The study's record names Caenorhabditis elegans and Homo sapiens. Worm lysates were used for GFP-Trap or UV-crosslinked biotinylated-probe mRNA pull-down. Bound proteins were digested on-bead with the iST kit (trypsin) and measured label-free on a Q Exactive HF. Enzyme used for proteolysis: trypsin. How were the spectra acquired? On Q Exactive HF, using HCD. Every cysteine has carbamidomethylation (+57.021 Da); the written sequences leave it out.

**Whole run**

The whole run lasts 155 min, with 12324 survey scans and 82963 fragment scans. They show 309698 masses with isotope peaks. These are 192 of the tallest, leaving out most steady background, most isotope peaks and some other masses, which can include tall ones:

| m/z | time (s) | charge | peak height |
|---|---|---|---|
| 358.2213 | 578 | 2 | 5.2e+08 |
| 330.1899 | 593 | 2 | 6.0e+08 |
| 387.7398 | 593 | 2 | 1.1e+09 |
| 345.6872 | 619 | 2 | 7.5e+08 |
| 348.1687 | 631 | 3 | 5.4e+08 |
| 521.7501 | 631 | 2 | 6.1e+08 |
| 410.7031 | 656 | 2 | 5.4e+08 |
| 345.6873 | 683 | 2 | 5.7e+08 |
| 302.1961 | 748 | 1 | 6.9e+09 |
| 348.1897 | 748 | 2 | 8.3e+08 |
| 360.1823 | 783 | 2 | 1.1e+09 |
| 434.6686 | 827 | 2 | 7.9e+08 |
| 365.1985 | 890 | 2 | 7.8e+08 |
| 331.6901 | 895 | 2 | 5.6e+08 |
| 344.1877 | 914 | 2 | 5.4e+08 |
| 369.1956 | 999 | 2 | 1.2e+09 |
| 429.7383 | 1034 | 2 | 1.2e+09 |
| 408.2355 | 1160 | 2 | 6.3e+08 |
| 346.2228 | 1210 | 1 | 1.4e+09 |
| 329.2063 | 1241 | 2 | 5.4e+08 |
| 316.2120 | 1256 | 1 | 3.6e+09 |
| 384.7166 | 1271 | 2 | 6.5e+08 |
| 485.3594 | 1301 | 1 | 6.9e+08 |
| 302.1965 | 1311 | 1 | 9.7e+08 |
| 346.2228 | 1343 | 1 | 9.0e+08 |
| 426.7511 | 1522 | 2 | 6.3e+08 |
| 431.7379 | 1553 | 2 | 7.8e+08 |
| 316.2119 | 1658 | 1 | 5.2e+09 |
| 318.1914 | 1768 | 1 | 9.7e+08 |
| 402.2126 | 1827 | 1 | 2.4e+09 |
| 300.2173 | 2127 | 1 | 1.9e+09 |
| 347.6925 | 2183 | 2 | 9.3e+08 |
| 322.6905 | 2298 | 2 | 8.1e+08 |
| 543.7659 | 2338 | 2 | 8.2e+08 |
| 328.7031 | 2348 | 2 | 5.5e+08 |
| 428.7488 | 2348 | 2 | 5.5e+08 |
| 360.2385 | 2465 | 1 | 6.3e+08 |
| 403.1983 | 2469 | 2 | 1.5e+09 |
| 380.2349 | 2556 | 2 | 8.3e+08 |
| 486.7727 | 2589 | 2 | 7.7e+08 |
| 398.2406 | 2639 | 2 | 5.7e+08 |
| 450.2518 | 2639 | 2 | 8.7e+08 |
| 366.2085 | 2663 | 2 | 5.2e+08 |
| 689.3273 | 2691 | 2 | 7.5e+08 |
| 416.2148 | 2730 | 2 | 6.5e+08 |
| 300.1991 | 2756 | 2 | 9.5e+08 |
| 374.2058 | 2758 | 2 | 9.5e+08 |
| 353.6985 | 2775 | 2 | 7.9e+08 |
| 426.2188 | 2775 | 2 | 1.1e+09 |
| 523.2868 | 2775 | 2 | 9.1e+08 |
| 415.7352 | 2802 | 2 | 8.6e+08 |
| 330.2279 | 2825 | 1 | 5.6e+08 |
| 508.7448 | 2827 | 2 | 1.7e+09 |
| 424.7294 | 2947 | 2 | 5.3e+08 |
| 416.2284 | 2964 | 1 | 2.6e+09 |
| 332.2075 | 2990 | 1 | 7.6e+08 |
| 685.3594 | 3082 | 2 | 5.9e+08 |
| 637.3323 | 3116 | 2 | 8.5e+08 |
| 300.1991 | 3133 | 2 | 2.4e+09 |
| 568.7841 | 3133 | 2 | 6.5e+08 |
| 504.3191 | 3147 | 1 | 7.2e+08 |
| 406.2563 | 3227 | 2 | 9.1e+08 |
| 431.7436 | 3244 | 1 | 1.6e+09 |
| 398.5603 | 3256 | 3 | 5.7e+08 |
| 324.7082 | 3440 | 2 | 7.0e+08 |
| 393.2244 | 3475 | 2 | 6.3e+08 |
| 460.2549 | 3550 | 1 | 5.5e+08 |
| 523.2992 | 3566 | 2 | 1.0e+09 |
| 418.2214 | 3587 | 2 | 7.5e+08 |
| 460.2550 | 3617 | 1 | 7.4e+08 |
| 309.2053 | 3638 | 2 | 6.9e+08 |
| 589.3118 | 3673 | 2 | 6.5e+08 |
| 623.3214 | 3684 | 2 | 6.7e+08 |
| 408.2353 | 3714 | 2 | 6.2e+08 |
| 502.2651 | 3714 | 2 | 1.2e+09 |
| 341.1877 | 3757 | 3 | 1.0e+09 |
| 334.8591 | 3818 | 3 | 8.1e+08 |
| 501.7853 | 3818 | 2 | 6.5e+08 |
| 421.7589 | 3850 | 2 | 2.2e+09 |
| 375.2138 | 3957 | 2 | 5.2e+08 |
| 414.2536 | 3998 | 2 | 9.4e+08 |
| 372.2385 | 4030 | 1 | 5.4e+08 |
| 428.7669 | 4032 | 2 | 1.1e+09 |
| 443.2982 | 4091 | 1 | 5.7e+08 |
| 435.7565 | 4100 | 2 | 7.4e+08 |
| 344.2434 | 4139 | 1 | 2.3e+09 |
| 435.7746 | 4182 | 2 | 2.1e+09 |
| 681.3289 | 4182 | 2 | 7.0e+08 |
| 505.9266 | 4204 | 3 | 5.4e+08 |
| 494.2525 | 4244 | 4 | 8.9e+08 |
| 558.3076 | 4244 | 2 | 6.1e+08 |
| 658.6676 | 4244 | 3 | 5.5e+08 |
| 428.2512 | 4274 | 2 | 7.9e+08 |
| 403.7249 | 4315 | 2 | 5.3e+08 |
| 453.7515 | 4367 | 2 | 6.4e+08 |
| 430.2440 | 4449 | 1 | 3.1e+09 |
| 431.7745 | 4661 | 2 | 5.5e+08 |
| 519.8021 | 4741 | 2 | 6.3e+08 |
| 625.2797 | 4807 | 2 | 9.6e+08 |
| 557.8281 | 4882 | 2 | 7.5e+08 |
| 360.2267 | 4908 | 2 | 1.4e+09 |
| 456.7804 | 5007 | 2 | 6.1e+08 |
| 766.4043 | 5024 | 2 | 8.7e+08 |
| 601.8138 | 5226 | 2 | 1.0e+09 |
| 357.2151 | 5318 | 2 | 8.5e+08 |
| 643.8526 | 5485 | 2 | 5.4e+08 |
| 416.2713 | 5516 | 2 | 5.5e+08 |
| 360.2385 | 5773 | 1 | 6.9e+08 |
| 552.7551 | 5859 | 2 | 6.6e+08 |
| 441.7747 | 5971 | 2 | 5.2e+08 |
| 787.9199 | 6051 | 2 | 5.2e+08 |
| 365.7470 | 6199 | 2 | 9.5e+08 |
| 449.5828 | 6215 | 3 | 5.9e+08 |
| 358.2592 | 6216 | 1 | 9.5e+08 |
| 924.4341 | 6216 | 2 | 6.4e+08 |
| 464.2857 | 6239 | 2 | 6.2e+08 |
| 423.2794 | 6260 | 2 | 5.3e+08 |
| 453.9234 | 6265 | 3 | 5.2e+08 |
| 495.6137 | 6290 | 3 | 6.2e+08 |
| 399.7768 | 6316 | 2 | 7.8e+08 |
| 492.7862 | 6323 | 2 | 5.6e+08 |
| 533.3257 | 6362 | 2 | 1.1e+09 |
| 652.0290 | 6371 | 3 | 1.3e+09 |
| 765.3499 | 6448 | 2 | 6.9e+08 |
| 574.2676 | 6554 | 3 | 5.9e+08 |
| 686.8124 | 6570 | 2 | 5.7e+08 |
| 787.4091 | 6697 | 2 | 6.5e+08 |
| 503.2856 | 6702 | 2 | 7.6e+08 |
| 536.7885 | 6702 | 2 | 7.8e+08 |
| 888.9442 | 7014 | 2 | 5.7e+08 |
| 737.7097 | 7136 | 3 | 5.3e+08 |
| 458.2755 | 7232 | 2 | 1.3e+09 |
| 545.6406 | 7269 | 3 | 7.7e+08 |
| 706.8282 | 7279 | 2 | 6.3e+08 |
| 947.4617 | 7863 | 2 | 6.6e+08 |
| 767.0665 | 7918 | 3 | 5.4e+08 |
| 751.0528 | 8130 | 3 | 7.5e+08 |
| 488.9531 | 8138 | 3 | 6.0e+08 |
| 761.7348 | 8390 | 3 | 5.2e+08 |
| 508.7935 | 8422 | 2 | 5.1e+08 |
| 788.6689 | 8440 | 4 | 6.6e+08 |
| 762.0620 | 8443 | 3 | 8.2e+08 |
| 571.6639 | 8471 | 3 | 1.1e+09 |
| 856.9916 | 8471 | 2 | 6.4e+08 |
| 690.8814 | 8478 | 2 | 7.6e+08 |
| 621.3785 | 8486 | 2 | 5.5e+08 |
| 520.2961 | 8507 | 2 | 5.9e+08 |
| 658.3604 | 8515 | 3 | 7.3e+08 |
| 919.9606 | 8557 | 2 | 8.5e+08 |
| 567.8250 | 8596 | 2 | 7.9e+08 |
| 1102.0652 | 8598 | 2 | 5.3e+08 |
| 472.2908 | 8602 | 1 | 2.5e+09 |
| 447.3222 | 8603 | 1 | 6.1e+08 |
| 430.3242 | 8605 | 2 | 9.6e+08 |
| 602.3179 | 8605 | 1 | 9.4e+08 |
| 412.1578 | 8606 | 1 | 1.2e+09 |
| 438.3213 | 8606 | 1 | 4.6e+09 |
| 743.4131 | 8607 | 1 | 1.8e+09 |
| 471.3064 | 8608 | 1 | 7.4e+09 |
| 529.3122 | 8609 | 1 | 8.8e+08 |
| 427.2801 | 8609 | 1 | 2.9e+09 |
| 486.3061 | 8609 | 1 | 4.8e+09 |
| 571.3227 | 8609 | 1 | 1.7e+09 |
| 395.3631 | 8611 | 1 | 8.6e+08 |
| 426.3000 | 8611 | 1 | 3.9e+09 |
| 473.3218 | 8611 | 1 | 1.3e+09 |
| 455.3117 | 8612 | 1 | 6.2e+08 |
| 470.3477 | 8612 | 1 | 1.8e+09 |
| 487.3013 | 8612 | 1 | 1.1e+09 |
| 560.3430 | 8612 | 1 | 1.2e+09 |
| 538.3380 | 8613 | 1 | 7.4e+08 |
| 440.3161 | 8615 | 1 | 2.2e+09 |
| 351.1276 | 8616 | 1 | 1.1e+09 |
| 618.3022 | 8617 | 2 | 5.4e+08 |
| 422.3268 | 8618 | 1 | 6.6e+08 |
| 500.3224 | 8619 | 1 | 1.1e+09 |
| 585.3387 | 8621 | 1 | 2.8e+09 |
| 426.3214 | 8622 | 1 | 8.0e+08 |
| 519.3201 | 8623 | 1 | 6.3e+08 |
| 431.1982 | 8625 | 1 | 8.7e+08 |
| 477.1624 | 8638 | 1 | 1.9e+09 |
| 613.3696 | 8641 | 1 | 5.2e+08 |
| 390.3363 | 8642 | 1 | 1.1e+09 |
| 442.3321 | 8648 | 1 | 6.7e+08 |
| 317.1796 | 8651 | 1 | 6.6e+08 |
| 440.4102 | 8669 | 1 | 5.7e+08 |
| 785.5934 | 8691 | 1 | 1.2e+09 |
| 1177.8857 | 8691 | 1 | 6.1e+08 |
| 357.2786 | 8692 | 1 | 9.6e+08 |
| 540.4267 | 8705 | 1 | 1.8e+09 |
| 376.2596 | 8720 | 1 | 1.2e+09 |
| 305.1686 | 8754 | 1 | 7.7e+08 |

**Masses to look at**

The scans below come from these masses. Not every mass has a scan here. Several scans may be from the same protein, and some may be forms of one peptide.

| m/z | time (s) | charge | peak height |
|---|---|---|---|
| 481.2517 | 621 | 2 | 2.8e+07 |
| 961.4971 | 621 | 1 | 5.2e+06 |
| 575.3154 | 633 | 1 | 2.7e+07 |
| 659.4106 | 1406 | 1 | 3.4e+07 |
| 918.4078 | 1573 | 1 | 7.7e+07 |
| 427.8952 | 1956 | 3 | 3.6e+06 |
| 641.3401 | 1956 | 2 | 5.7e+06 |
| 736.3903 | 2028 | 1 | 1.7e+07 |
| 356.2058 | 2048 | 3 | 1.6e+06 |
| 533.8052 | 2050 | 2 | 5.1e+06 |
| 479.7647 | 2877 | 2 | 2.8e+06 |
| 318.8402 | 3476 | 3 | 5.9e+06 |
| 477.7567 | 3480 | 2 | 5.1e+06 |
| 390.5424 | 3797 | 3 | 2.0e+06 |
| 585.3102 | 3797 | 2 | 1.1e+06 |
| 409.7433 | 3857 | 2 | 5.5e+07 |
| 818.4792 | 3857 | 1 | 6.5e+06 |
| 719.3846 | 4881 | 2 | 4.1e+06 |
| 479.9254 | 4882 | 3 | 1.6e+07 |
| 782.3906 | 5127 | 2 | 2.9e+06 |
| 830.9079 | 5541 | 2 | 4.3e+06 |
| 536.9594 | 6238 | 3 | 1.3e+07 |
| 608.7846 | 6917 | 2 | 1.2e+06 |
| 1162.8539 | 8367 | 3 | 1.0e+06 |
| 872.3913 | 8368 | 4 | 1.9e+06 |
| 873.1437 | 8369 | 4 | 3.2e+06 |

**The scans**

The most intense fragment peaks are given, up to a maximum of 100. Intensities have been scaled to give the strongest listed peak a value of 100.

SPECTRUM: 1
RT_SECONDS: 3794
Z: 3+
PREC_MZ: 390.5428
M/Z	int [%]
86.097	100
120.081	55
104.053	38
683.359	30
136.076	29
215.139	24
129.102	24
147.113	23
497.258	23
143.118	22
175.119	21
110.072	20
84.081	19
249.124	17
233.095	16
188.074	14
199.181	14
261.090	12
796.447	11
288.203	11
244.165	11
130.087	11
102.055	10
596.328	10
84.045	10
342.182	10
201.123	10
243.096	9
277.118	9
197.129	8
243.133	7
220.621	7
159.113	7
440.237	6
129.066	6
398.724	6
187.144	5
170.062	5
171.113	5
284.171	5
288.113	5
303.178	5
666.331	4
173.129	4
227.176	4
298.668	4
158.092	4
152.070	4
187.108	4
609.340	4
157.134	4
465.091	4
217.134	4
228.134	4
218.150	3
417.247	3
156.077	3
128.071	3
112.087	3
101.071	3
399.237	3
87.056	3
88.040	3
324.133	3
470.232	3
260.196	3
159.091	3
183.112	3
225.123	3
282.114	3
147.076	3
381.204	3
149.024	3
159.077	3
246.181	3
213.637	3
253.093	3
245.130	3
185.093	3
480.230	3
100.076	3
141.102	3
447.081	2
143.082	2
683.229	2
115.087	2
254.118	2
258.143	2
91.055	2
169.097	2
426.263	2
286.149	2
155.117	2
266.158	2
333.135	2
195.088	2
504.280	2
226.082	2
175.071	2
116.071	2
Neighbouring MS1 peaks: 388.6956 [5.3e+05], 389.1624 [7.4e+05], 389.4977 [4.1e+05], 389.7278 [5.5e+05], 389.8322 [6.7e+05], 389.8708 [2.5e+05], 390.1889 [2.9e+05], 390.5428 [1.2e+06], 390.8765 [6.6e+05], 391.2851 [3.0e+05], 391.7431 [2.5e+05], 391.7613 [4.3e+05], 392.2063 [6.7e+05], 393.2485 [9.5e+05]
Candidate: MEILSVGHQR [very high]
Protein: RING-type domain-containing protein (rcs-1, A8WFJ8)
Assignments: 175.119 y1 +R, 303.178 y2 +Q, 440.237 y3 +H, 220.621 y3(2+), 497.258 y4 +G, 596.328 y5 +V, 298.668 y5(2+), 683.359 y6 +S, 342.182 y6(2+), 796.447 y7 +L, 398.724 y7(2+), 261.090 b2 +ME, 158.092 y1-NH3, 286.149 y2-NH3, 480.230 y4-NH3, 666.331 y6-NH3, 233.095 a2, 84.045 E-H2O immonium, 86.097 L/I immonium, 101.071 Q immonium, 102.055 E immonium, 104.053 M immonium, 110.072 H immonium, 112.087 R-NH3 immonium

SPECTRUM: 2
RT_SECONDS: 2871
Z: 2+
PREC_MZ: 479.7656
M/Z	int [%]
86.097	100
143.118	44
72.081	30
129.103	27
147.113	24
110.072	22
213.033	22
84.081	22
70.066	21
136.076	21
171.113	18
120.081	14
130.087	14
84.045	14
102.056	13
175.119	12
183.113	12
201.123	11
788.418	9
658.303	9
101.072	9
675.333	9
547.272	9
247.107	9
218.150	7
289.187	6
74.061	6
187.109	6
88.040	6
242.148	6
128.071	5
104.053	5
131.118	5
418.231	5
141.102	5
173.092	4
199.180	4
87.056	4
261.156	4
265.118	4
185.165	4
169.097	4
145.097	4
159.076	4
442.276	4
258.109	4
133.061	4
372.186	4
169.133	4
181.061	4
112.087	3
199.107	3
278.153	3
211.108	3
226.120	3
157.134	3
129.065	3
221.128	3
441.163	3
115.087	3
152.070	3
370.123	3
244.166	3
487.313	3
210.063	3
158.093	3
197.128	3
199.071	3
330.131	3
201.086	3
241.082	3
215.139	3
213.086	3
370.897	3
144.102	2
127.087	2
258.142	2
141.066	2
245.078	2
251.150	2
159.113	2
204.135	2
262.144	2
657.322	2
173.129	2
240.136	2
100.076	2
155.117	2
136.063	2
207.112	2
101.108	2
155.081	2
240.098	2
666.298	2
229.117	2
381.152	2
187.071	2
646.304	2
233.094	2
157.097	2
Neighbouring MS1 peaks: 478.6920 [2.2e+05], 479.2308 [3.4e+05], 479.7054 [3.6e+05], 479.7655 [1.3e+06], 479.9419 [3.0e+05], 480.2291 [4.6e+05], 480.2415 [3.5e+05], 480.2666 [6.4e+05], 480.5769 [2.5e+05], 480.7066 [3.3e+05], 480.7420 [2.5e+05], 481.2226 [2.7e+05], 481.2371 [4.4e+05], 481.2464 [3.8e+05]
Candidate: GLLQEEAAK [very high]
Protein: RING-type domain-containing protein (rcs-1, A8WFJ8)
Assignments: 147.113 y1 +K, 218.150 y2 +A, 289.187 y3 +A, 418.231 y4 +E, 547.272 y5 +E, 675.333 y6 +Q, 788.418 y7 +L, 171.113 b2 +GL, 129.103 y1-H2O, 130.087 y1-NH3, 201.123 y2-NH3, 657.322 y6-H2O, 658.303 y6-NH3, 143.118 a2, 330.131 internal EEA, 84.045 E-H2O immonium, 84.081 K-NH3 immonium, 86.097 L/I immonium, 101.072 Q immonium, 101.108 K immonium, 102.056 E immonium

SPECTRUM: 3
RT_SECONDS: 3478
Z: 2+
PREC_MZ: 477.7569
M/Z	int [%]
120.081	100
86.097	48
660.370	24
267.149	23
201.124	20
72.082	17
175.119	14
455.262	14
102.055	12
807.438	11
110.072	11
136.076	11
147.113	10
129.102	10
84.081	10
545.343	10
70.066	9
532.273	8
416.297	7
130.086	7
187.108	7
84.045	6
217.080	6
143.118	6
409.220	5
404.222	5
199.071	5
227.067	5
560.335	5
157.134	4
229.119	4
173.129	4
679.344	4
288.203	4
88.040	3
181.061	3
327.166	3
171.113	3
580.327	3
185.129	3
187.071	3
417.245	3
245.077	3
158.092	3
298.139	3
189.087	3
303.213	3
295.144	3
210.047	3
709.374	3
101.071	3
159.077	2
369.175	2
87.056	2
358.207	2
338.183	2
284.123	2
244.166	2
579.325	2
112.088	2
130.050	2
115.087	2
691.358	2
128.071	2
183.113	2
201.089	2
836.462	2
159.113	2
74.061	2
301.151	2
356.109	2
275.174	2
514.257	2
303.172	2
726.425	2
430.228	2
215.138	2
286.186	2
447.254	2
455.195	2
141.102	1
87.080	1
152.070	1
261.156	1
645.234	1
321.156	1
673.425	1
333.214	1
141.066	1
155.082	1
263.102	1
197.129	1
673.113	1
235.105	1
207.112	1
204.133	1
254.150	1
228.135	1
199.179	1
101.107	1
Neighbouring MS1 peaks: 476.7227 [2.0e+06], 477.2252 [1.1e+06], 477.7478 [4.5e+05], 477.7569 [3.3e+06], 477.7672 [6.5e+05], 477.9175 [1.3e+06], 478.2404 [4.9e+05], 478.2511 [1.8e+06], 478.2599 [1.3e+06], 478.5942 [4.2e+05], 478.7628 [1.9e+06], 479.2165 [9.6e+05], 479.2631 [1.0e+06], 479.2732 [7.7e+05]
Candidate: FFDEIRK [very high]
Protein: protein-disulfide reductase (CELE_R05H5.3, Q21763)
Assignments: 147.113 y1 +K, 303.213 y2 +R, 416.297 y3 +I, 545.343 y4 +E, 660.370 y5 +D, 807.438 y6 +F, 404.222 y6(2+), 295.144 b2 +FF, 129.102 y1-H2O, 130.086 y1-NH3, 286.186 y2-NH3, 267.149 a2, 217.080 internal DE-CO, 227.067 internal DE-H2O, 235.105 internal FD-CO, 245.077 internal DE, 263.102 internal FD, 84.045 E-H2O immonium, 84.081 K-NH3 immonium, 86.097 L/I immonium, 88.040 D immonium, 101.107 K immonium, 102.055 E immonium, 112.088 R-NH3 immonium, 120.081 F immonium

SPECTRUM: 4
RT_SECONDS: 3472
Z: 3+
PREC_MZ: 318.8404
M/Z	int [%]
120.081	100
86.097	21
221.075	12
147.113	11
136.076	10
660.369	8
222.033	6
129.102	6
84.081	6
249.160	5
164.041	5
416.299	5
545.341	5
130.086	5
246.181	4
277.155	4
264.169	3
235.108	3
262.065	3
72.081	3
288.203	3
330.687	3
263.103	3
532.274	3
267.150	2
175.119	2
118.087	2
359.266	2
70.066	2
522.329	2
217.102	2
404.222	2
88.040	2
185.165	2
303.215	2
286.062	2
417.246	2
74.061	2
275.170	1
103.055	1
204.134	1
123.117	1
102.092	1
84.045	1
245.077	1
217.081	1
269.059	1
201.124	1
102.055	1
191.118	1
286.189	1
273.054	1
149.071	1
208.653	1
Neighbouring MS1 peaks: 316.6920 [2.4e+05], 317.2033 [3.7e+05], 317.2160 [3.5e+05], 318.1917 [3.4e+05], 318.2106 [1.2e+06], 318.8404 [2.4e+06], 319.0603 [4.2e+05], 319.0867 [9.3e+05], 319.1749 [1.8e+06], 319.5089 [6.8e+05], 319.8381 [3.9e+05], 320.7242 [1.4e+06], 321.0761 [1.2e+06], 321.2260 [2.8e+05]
The same neutral mass as scan 3, in a different charge state and at about the same time. Recurring here: scan 3's y1, y2, y3, y4, y5 and y6(2+).
Candidate: FFDEIRK [very high]
Protein: protein-disulfide reductase (CELE_R05H5.3, Q21763)
Assignments: 147.113 y1 +K, 74.061 y1(2+), 303.215 y2 +R, 416.299 y3 +I, 208.653 y3(2+), 545.341 y4 +E, 660.369 y5 +D, 330.687 y5(2+), 404.222 y6(2+) +F, 129.102 y1-H2O, 130.086 y1-NH3, 286.189 y2-NH3, 264.169 y4-H2O(2+), 267.150 a2, 217.081 internal DE-CO, 235.108 internal FD-CO, 245.077 internal DE, 263.103 internal FD, 84.045 E-H2O immonium, 84.081 K-NH3 immonium, 86.097 L/I immonium, 88.040 D immonium, 102.055 E immonium, 120.081 F immonium

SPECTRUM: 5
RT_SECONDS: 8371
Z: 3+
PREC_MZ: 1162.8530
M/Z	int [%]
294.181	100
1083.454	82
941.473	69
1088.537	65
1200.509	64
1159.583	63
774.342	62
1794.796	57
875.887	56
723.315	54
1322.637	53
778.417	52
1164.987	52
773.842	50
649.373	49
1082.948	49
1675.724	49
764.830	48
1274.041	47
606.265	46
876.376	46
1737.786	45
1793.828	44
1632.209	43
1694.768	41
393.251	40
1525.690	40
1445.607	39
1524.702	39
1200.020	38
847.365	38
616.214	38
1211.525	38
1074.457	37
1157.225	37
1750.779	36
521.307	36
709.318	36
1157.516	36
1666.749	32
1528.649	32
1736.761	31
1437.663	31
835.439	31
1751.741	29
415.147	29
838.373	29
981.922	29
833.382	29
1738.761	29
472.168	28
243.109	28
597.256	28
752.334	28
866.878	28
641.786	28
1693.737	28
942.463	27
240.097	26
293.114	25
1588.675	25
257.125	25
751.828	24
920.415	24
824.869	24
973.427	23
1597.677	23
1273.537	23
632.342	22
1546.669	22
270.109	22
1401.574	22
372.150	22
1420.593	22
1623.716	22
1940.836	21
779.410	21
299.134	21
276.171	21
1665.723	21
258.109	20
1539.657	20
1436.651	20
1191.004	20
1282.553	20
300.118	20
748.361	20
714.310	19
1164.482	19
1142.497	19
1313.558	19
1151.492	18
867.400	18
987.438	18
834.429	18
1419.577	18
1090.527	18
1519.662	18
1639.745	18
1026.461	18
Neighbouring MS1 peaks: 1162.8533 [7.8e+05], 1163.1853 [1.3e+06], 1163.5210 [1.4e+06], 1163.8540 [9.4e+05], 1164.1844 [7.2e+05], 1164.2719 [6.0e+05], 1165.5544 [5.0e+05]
Candidate: HSSSGCPNRIDAYTFGPDSDYAFYEQQVFK [very high]
Protein: Uncharacterized protein (CELE_W01F3.2, O62390)
Assignments: 294.181 y2 +FK, 393.251 y3 +V, 521.307 y4 +Q, 649.373 y5 +Q, 778.417 y6 +E, 941.473 y7 +Y, 1088.537 y8 +F, 1159.583 y9 +A, 1322.637 y10 +Y, 1437.663 y11 +D, 1524.702 y12 +S, 1639.745 y13 +D, 1736.761 y14 +P, 1793.828 y15 +G, 1940.836 y16 +F, 616.214 b6, 1211.525 b11, 606.265 b11(2+), 1282.553 b12 +A, 641.786 b12(2+), 1445.607 b13 +Y, 723.315 b13(2+), 1546.669 b14 +T, 773.842 b14(2+), 1693.737 b15 +F, 847.365 b15(2+), 1750.779 b16 +G, 875.887 b16(2+), 981.922 b18(2+) +PD, 1082.948 b20(2+) +SD, 1164.482 b21(2+) +Y, 1200.020 b22(2+) +A, 1273.537 b23(2+) +F, 1419.577 b25(2+) +YE, 276.171 y2-H2O, 632.342 y5-NH3, 1666.749 y29-NH3(2+), 597.256 b11-H2O(2+), 714.310 b13-H2O(2+), 1528.649 b14-H2O, 764.830 b14-H2O(2+), 1675.724 b15-H2O, 838.373 b15-H2O(2+), 866.878 b16-H2O(2+), 973.427 b18-NH3(2+), 1074.457 b20-NH3(2+), 1191.004 b22-H2O(2+), 1588.675 b28-NH3(2+), 240.097 internal EQ-H2O, 257.125 internal QQ, 258.109 internal EQ, 270.109 internal GPD, 293.114 internal YE, 300.118 internal PDS, 415.147 internal PDSD, 774.342 b14(2+) iso1, 1083.454 b20(2+) iso1, 1164.987 b21(2+) iso1, 1274.041 b23(2+) iso1

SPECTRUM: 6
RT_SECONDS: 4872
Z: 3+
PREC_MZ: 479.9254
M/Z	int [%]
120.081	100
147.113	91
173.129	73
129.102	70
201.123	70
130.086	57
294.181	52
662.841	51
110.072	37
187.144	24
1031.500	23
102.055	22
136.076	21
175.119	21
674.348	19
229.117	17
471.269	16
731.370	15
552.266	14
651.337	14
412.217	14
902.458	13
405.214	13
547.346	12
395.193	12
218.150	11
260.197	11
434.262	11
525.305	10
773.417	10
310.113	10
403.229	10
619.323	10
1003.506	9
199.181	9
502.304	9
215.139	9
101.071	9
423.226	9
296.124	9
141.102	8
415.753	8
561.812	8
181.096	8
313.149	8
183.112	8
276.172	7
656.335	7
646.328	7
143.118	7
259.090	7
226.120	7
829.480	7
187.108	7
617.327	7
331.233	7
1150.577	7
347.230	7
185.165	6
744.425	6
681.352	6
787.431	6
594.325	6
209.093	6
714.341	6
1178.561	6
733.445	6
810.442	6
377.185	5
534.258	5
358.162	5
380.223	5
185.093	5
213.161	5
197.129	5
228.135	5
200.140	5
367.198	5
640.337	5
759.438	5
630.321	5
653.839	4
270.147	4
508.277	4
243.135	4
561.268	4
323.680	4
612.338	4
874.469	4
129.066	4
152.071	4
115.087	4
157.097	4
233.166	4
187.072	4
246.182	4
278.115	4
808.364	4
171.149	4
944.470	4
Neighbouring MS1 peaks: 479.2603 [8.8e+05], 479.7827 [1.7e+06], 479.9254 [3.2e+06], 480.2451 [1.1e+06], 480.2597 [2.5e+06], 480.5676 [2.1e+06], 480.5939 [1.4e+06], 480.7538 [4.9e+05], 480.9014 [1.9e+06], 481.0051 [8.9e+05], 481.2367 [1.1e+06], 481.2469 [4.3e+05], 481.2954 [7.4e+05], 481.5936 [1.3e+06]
Candidate: ISDRTTLVEEFK [very high]
Protein: Uncharacterized protein (CELE_W01F3.2, O62390)
Assignments: 147.113 y1 +K, 294.181 y2 +F, 423.226 y3 +E, 552.266 y4 +E, 651.337 y5 +V, 561.812 y9(2+), 619.323 y10(2+) +D, 662.841 y11(2+) +S, 201.123 b2 +IS, 674.348 b6, 787.431 b7 +L, 508.277 b9(2+) +VE, 646.328 b11(2+) +EF, 129.102 y1-H2O, 130.086 y1-NH3, 276.172 y2-H2O, 405.214 y3-H2O, 534.258 y4-H2O, 653.839 y11-H2O(2+), 183.112 b2-H2O, 656.335 b6-H2O, 173.129 a2, 759.438 a7, 185.165 internal LV-CO, 187.144 internal TL-CO, 197.129 internal TL-H2O, 213.161 internal LV, 215.139 internal TL, 229.117 internal VE, 259.090 internal EE, 358.162 internal VEE, 102.055 E immonium, 120.081 F immonium

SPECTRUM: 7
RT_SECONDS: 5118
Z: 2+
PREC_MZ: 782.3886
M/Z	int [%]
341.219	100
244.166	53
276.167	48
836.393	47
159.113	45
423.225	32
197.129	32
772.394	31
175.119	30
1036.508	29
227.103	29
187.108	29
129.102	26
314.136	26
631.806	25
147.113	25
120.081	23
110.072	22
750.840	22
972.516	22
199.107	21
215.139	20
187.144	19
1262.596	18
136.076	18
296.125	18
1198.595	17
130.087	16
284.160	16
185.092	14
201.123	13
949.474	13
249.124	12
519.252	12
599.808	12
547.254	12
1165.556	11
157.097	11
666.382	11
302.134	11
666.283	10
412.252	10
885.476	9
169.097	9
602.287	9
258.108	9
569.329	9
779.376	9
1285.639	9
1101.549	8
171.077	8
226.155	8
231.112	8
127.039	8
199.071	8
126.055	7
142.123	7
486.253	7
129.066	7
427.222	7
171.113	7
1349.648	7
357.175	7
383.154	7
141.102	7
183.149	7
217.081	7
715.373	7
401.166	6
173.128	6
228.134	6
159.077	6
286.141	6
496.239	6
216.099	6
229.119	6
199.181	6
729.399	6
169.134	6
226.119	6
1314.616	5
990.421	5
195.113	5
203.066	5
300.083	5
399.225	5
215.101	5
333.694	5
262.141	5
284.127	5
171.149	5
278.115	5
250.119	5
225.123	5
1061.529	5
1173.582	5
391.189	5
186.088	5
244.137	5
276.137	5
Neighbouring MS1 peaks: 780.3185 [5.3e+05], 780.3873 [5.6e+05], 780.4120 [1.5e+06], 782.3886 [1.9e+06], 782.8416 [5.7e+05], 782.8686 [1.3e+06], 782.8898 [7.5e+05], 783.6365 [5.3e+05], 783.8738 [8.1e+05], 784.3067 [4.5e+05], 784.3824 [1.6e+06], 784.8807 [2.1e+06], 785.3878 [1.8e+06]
Candidate: LTSPESLGLM[+15.9949]QDTR [very high]
Protein: Eukaryotic translation initiation factor 3 subunit A (egl-45, P34339)
Assignments: 175.119 y1 +R, 276.167 y2 +T, 391.189 y3 +D, 519.252 y4 +Q, 666.283 y5 +M[+15.9949], 779.376 y6 +L, 836.393 y7 +G, 949.474 y8 +L, 1036.508 y9 +S, 1165.556 y10 +E, 1262.596 y11 +P, 631.806 y11(2+), 1349.648 y12 +S, 215.139 b2 +LT, 399.225 b4 +SP, 1173.582 b11, 602.287 y5-CH4SO, 715.373 y6-CH4SO, 772.394 y7-CH4SO, 885.476 y8-CH4SO, 972.516 y9-CH4SO, 1101.549 y10-CH4SO, 599.808 y11-CH4SO(2+), 1285.639 y12-CH4SO, 197.129 b2-H2O, 284.160 b3-H2O, 187.144 a2, 286.141 internal TSP, 296.125 internal SPE-H2O, 314.136 internal SPE, 401.166 internal SPES, 427.222 internal PESL
Another precursor seems to contribute: SVDSDGFQGM[+15.9949]LAPPK (2+, m/z 782.87): 147.113 y1, 187.108 b2, 244.166 y2, 302.134 b3, 341.219 y3, 412.252 y4, 729.399 y7

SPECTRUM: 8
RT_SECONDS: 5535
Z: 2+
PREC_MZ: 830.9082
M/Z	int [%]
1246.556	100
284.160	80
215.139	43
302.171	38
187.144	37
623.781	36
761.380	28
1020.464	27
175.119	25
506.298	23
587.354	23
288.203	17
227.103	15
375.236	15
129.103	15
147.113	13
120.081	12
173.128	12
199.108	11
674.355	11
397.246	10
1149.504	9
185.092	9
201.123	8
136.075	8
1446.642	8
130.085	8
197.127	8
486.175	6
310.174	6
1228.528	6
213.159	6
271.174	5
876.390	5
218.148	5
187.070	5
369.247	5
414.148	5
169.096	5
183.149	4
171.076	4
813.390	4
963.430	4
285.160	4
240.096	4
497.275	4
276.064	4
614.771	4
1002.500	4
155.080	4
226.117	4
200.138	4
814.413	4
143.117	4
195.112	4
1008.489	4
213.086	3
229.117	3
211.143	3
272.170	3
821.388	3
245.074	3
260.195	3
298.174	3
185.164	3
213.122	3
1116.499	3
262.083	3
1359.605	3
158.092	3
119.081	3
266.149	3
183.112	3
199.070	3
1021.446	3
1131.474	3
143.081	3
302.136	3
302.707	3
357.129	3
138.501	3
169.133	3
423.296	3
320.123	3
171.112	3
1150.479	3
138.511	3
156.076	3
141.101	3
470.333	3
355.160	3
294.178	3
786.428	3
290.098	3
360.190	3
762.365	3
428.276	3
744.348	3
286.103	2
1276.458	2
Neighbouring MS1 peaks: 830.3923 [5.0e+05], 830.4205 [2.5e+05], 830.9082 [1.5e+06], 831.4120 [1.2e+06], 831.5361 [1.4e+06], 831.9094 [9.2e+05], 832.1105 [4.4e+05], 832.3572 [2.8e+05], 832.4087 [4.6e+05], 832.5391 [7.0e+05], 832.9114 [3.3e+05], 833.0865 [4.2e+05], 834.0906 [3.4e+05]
Candidate: TLSIPEGSDSPSDLSR [very high]
Protein: Eukaryotic translation initiation factor 3 subunit A (egl-45, P34339)
Assignments: 175.119 y1 +R, 375.236 y3 +LS, 674.355 y6 +PSD, 761.380 y7 +S, 963.430 y9 +SD, 1020.464 y10 +G, 1149.504 y11 +E, 1246.556 y12 +P, 623.781 y12(2+), 215.139 b2 +TL, 302.171 b3 +S, 158.092 y1-NH3, 744.348 y7-NH3, 614.771 y12-H2O(2+), 197.127 b2-H2O, 284.160 b3-H2O, 397.246 b4-H2O, 187.144 a2, 173.128 internal LS-CO, 183.112 internal LS-H2O, 183.149 internal IP-CO, 185.092 internal SP, 187.070 internal EG, 199.108 internal PE-CO, 201.123 internal LS, 211.143 internal IP, 227.103 internal PE, 229.117 internal DL, 290.098 internal SDS, 298.174 internal SIP

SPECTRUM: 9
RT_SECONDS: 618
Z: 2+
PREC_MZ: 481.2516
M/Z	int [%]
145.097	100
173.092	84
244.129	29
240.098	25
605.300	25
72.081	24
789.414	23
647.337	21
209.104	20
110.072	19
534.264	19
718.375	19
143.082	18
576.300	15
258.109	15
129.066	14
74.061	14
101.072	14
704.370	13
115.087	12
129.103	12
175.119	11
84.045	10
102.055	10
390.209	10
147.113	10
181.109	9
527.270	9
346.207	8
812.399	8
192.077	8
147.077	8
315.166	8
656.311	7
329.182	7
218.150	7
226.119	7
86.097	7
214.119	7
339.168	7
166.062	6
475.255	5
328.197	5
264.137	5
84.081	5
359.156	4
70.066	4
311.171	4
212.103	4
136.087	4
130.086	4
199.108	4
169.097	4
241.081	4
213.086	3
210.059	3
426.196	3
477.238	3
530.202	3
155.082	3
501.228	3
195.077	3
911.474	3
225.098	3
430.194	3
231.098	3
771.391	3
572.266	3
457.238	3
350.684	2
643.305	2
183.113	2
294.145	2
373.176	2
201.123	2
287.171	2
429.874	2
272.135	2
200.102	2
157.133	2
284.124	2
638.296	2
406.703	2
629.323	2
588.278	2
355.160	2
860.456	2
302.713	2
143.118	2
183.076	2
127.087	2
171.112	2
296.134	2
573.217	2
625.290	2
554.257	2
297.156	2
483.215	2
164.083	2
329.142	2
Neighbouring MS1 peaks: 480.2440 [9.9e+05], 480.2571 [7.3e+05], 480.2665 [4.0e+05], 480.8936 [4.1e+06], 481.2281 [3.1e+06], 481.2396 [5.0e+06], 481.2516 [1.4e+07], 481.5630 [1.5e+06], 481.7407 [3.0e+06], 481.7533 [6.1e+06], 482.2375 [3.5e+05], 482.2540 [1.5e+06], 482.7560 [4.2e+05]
Candidate: TAAAATEQAK [very high]
Protein: Eukaryotic translation initiation factor 3 subunit A (egl-45, P34339)
Assignments: 147.113 y1 +K, 218.150 y2 +A, 346.207 y3 +Q, 475.255 y4 +E, 576.300 y5 +T, 647.337 y6 +A, 718.375 y7 +A, 789.414 y8 +A, 860.456 y9 +A, 173.092 b2 +TA, 244.129 b3 +A, 315.166 b4 +A, 129.103 y1-H2O, 130.086 y1-NH3, 201.123 y2-NH3, 328.197 y3-H2O, 329.182 y3-NH3, 457.238 y4-H2O, 629.323 y6-H2O, 350.684 y7-H2O(2+), 155.082 b2-H2O, 226.119 b3-H2O, 297.156 b4-H2O, 74.061 a1, 145.097 a2, 287.171 a4, 115.087 internal AA-CO, 143.082 internal AA, 200.102 internal QA, 213.086 internal TE-H2O, 214.119 internal AAA, 231.098 internal TE, 240.098 internal EQ-H2O, 258.109 internal EQ, 359.156 internal TEQ, 430.194 internal ATEQ, 84.045 E-H2O immonium, 84.081 K-NH3 immonium, 101.072 Q immonium, 102.055 E immonium

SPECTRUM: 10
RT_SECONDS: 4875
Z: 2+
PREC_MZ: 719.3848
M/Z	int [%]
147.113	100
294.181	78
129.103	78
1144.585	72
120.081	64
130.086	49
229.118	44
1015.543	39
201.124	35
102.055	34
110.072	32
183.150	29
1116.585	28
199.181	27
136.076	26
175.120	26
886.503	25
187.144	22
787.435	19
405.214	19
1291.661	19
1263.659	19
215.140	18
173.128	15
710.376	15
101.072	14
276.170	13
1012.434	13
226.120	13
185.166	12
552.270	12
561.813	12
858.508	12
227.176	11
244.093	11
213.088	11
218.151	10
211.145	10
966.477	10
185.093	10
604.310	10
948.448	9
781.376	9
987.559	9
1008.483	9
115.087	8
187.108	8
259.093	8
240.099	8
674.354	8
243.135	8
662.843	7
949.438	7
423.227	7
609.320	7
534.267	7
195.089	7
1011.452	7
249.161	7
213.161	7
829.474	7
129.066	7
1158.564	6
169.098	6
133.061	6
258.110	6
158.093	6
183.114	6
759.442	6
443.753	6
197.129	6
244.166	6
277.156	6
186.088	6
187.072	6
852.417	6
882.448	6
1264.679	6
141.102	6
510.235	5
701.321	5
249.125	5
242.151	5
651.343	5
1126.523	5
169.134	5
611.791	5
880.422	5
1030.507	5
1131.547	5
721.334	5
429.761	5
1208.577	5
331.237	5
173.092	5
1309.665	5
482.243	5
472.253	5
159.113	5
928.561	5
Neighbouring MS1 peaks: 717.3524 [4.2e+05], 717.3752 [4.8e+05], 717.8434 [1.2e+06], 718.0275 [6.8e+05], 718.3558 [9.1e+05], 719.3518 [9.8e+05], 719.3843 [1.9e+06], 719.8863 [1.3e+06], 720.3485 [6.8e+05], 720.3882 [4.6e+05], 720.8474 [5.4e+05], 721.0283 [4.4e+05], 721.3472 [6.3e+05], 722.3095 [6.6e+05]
Same neutral mass as scan 6, at another charge and at about the same time. Shared peaks include that scan's b7, y1, y2, y3, y4, y5, y9(2+) and y11(2+).
Candidate: ISDRTTLVEEFK [very high]
Protein: Uncharacterized protein (CELE_W01F3.2, O62390)
Assignments: 147.113 y1 +K, 294.181 y2 +F, 423.227 y3 +E, 552.270 y4 +E, 651.343 y5 +V, 561.813 y9(2+), 662.843 y11(2+) +SD, 201.124 b2 +IS, 472.253 b4 +DR, 674.354 b6 +TT, 787.435 b7 +L, 886.503 b8 +V, 443.753 b8(2+), 1015.543 b9 +E, 1144.585 b10 +E, 1291.661 b11 +F, 129.103 y1-H2O, 130.086 y1-NH3, 276.170 y2-H2O, 277.156 y2-NH3, 405.214 y3-H2O, 183.114 b2-H2O, 173.128 a2, 759.442 a7, 858.508 a8, 1263.659 a11, 710.376 p-H2O(2+), 185.166 internal LV-CO, 187.144 internal TL-CO, 197.129 internal TL-H2O, 213.161 internal LV, 215.140 internal TL, 229.118 internal VE, 259.093 internal EE, 102.055 E immonium, 120.081 F immonium

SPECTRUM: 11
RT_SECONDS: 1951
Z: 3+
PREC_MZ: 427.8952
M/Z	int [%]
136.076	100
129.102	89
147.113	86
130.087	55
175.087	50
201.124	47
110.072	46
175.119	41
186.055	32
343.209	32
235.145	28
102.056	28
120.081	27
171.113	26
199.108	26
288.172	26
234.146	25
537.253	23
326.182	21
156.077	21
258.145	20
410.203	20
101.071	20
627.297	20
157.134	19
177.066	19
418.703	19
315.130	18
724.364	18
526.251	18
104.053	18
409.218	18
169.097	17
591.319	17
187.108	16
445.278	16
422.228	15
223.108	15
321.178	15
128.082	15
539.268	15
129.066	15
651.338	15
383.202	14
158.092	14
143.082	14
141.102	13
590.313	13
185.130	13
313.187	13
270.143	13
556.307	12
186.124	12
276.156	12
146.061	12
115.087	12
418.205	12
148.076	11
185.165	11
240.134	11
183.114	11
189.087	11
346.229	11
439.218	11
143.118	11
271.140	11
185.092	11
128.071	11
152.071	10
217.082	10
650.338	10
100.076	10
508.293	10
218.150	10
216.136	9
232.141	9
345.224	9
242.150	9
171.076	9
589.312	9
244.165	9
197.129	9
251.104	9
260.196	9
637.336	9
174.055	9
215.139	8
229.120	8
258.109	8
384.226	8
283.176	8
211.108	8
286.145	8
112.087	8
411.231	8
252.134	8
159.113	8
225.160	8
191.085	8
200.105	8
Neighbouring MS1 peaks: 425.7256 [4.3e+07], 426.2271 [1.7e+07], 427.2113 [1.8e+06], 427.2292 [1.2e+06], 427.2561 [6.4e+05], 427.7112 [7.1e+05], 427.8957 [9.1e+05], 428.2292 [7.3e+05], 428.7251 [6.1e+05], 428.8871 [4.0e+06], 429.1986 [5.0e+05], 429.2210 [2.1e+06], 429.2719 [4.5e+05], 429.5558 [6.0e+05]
Candidate: KIEGQVTSYEK [very high]
Protein: Eukaryotic translation initiation factor 3 subunit A (egl-45, P34339)
Assignments: 147.113 y1 +K, 276.156 y2 +E, 439.218 y3 +Y, 526.251 y4 +S, 627.297 y5 +T, 556.307 b5, 422.228 b8(2+) +VTS, 129.102 y1-H2O, 130.087 y1-NH3, 258.145 y2-H2O, 211.108 y3-H2O(2+), 225.160 b2-NH3, 270.143 b5-NH3(2+), 315.130 internal EGQ, 101.071 Q immonium, 102.056 E immonium, 136.076 Y immonium

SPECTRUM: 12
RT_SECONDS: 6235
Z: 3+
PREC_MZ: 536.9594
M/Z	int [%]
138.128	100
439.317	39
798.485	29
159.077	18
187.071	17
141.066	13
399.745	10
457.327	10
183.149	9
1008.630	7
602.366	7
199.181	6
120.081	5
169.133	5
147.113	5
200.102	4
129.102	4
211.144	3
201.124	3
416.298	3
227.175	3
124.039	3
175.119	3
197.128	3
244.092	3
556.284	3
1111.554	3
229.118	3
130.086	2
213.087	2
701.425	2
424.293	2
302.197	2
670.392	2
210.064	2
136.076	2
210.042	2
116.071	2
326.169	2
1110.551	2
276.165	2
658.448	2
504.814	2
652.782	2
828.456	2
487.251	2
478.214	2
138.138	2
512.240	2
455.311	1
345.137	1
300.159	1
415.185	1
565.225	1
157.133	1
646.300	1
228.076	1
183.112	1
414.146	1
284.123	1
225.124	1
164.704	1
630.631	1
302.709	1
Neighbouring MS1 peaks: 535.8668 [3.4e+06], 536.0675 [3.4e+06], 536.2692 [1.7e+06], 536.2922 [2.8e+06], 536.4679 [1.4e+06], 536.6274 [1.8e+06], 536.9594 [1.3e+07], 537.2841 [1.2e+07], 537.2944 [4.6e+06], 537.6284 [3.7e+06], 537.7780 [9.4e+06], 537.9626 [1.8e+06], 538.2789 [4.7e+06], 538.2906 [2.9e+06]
Candidate: GEGELDPIPVADRLK [very high]
Protein: C-type LECtin (clec-63, O45444)
Assignments: 147.113 y1 +K, 416.298 y3 +RL, 602.366 y5 +AD, 701.425 y6 +V, 798.485 y7 +P, 399.745 y7(2+), 1008.630 y9 +PI, 504.814 y9(2+), 187.071 b2 +GE, 244.092 b3 +G, 129.102 y1-H2O, 130.086 y1-NH3, 159.077 a2, 326.169 internal LDP, 415.185 internal GELD

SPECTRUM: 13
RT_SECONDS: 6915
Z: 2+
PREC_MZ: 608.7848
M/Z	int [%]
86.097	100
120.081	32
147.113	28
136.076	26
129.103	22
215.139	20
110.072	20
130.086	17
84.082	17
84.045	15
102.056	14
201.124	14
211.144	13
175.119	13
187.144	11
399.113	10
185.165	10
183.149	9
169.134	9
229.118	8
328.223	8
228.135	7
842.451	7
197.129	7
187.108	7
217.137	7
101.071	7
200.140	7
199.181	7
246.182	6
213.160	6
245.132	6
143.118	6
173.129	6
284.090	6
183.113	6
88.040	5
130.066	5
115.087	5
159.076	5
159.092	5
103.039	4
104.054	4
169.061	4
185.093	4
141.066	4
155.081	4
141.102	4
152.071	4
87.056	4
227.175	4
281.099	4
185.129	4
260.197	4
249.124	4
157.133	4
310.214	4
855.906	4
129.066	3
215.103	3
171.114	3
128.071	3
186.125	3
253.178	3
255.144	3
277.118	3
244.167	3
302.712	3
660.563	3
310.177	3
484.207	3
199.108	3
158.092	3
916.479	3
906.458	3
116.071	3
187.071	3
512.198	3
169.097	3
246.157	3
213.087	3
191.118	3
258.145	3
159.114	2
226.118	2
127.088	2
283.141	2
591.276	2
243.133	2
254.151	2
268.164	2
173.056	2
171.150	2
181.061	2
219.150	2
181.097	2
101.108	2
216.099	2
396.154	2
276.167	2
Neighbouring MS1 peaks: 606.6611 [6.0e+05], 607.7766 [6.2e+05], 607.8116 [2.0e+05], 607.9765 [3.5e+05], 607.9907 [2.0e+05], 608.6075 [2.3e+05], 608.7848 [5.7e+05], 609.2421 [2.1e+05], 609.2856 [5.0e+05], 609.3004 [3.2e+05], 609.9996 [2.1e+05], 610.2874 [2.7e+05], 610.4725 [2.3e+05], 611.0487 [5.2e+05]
Candidate: no reliable match

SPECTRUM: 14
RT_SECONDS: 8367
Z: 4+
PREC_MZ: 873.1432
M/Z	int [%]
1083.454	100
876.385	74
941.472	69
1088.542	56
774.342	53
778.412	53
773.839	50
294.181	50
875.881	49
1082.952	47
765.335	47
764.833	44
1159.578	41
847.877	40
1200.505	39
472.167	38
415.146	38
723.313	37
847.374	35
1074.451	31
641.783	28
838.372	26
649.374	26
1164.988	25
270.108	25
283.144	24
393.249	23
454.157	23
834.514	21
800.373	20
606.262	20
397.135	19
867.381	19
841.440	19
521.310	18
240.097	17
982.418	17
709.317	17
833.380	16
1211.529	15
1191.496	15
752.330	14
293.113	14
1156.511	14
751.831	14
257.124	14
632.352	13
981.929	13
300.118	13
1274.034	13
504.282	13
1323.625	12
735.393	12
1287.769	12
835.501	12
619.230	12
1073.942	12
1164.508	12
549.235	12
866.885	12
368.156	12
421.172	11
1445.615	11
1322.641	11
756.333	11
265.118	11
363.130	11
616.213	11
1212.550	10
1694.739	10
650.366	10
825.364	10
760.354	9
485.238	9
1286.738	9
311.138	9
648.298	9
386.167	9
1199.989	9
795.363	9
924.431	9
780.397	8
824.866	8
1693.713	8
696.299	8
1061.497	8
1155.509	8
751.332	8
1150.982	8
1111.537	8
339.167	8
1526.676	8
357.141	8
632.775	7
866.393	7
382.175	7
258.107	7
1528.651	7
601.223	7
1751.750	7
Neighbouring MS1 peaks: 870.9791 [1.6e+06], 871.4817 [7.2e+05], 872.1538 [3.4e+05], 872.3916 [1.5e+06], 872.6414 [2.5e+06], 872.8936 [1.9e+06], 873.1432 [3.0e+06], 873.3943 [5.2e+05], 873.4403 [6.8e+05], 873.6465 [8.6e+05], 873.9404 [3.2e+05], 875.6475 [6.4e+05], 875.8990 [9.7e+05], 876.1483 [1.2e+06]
Candidate: HSSSGCPNRIDAYTFGPDSDYAFYEQQVFK with an M+3 precursor [very high]
Protein: Uncharacterized protein (CELE_W01F3.2, O62390)
Assignments: 294.181 y2 +FK, 393.249 y3 +V, 521.310 y4 +Q, 649.374 y5 +Q, 778.412 y6 +E, 941.472 y7 +Y, 1088.542 y8 +F, 1159.578 y9 +A, 1322.641 y10 +Y, 616.213 b6, 357.141 b7(2+) +P, 1211.529 b11, 606.262 b11(2+), 641.783 b12(2+) +A, 1445.615 b13 +Y, 723.313 b13(2+), 773.839 b14(2+) +T, 847.374 b15(2+) +F, 875.881 b16(2+) +G, 981.929 b18(2+) +PD, 1082.952 b20(2+) +SD, 1199.989 b22(2+) +YA, 504.282 y4-NH3, 632.775 b12-H2O(2+), 1528.651 b14-H2O, 764.833 b14-H2O(2+), 765.335 b14-NH3(2+), 838.372 b15-H2O(2+), 866.885 b16-H2O(2+), 867.381 b16-NH3(2+), 1073.942 b20-H2O(2+), 1074.451 b20-NH3(2+), 1191.496 b22-NH3(2+), 240.097 internal EQ-H2O, 257.124 internal QQ, 258.107 internal EQ, 265.118 internal YT, 270.108 internal GPD, 283.144 internal FY-CO, 293.113 internal YE, 300.118 internal PDS, 311.138 internal FY, 368.156 internal EQQ-H2O, 382.175 internal YAF, 386.167 internal EQQ, 415.146 internal PDSD, 421.172 internal YEQ, 485.238 internal EQQV, 774.342 b14(2+) iso1, 847.877 b15(2+) iso1, 876.385 b16(2+) iso1, 1083.454 b20(2+) iso1

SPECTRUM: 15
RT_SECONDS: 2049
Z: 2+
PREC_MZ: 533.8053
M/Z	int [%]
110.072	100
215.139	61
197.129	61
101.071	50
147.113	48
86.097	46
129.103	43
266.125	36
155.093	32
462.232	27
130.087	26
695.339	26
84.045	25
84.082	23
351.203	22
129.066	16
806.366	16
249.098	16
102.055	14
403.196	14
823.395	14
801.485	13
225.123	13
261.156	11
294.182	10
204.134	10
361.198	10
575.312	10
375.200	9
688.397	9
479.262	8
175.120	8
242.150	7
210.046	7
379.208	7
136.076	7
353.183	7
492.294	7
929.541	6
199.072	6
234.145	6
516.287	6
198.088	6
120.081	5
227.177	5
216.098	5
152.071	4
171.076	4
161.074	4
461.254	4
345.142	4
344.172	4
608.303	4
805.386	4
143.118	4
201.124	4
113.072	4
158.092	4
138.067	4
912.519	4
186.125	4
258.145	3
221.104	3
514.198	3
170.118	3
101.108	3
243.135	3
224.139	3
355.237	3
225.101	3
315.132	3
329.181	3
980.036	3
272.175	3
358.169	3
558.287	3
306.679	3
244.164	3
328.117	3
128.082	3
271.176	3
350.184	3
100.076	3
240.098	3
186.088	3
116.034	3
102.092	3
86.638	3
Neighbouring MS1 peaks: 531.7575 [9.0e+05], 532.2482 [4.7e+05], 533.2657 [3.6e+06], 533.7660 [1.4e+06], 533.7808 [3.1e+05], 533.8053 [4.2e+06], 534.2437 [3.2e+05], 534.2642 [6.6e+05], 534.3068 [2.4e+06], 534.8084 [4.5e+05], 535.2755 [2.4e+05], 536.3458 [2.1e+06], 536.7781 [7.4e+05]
Candidate: HQLLLSNGGK [very high]
Protein: Uncharacterized protein (CELE_W01F3.2, O62390)
Assignments: 147.113 y1 +K, 204.134 y2 +G, 261.156 y3 +G, 375.200 y4 +N, 462.232 y5 +S, 575.312 y6 +L, 688.397 y7 +L, 801.485 y8 +L, 929.541 y9 +Q, 266.125 b2 +HQ, 379.208 b3 +L, 492.294 b4 +L, 129.103 y1-H2O, 130.087 y1-NH3, 186.125 y2-H2O, 358.169 y4-NH3, 558.287 y6-NH3, 912.519 y9-NH3, 249.098 b2-NH3, 361.198 b3-H2O, 294.182 b5-H2O(2+), 355.237 internal QLL, 84.045 Q-NH3 immonium, 84.082 K-NH3 immonium, 86.097 L/I immonium, 101.071 Q immonium, 101.108 K immonium, 110.072 H immonium
Another precursor seems to contribute: EIQSEQGFK (2+, m/z 533.27): 243.135 b2, 351.203 y3, 479.262 y4, 608.303 y5, 695.339 y6, 823.395 y7

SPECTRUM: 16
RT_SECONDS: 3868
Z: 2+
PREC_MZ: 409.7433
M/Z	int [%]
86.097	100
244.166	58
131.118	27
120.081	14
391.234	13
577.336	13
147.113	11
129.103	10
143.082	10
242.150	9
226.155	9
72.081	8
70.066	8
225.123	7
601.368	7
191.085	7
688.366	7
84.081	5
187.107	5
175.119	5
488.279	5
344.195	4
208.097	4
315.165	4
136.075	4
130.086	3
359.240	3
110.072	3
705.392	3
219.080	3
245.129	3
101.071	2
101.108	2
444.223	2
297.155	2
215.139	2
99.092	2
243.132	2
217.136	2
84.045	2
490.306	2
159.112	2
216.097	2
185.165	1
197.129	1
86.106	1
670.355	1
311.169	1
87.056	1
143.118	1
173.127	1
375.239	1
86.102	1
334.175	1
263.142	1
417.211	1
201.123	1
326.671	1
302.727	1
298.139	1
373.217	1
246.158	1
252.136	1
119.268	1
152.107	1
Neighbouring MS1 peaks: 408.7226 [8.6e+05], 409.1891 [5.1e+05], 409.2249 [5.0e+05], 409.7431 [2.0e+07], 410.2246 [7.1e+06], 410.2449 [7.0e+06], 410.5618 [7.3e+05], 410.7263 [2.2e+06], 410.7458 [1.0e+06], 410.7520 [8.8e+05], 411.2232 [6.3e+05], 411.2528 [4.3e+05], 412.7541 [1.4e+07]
Candidate: LQSVFPK [very high]
Protein: Uncharacterized protein (CELE_W01F3.2, O62390)
Assignments: 147.113 y1 +K, 244.166 y2 +P, 391.234 y3 +F, 490.306 y4 +V, 577.336 y5 +S, 705.392 y6 +Q, 242.150 b2 +LQ, 129.103 y1-H2O, 130.086 y1-NH3, 226.155 y2-H2O, 688.366 y6-NH3, 344.195 y6-H2O(2+), 225.123 b2-NH3, 311.169 b3-H2O, 159.112 internal SV-CO, 187.107 internal SV, 216.097 internal QS, 217.136 internal FP-CO, 245.129 internal FP, 297.155 internal QSV-H2O, 315.165 internal QSV, 334.175 internal SVF, 70.066 P immonium, 72.081 V immonium, 84.045 Q-NH3 immonium, 84.081 K-NH3 immonium, 86.097 L/I immonium, 101.071 Q immonium, 101.108 K immonium, 120.081 F immonium

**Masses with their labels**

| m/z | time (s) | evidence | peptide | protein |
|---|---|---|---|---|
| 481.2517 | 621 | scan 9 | TAAAATEQAK | egl-45 |
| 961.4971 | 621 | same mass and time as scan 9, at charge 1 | TAAAATEQAK | egl-45 |
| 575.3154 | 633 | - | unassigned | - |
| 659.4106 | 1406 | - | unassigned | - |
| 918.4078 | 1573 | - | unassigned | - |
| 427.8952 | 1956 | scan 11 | KIEGQVTSYEK | egl-45 |
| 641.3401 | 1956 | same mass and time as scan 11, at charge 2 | KIEGQVTSYEK | egl-45 |
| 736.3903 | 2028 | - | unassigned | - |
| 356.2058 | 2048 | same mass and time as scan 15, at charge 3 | HQLLLSNGGK | Uncharacterized protein (O62390) |
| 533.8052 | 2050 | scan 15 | HQLLLSNGGK | Uncharacterized protein (O62390) |
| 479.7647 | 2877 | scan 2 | GLLQEEAAK | rcs-1 |
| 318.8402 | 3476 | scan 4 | FFDEIRK | protein-disulfide reductase (Q21763) |
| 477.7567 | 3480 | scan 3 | FFDEIRK | protein-disulfide reductase (Q21763) |
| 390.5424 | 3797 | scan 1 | MEILSVGHQR | rcs-1 |
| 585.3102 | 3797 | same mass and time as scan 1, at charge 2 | MEILSVGHQR | rcs-1 |
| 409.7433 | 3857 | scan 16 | LQSVFPK | Uncharacterized protein (O62390) |
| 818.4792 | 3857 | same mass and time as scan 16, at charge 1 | LQSVFPK | Uncharacterized protein (O62390) |
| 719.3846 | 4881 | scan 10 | ISDRTTLVEEFK | Uncharacterized protein (O62390) |
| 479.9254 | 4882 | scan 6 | ISDRTTLVEEFK | Uncharacterized protein (O62390) |
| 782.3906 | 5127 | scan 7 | LTSPESLGLM[+15.9949]QDTR | egl-45 |
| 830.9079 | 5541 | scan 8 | TLSIPEGSDSPSDLSR | egl-45 |
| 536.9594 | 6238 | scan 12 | GEGELDPIPVADRLK | clec-63 |
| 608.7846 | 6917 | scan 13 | unassigned | - |
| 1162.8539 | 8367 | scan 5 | HSSSGCPNRIDAYTFGPDSDYAFYEQQVFK | Uncharacterized protein (O62390) |
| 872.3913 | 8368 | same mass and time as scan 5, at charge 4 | HSSSGCPNRIDAYTFGPDSDYAFYEQQVFK | Uncharacterized protein (O62390) |
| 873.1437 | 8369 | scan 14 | HSSSGCPNRIDAYTFGPDSDYAFYEQQVFK with an M+3 precursor | Uncharacterized protein (O62390) |

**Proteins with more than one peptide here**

- Scans 1 and 2: 2 peptides of RING-type domain-containing protein (rcs-1, A8WFJ8). These scans cover residues 137-145 and 229-238 of its 302 residues.
- Scans 5, 6, 10, 14, 15 and 16: 4 peptides of Uncharacterized protein (CELE_W01F3.2, O62390). These scans cover residues 116-145, 151-162, 201-207 and 227-236 of its 307 residues.
- Scans 7, 8, 9 and 11: 4 peptides of Eukaryotic translation initiation factor 3 subunit A (egl-45, P34339). These scans cover residues 225-238, 335-350, 560-570 and 601-610 of its 1076 residues.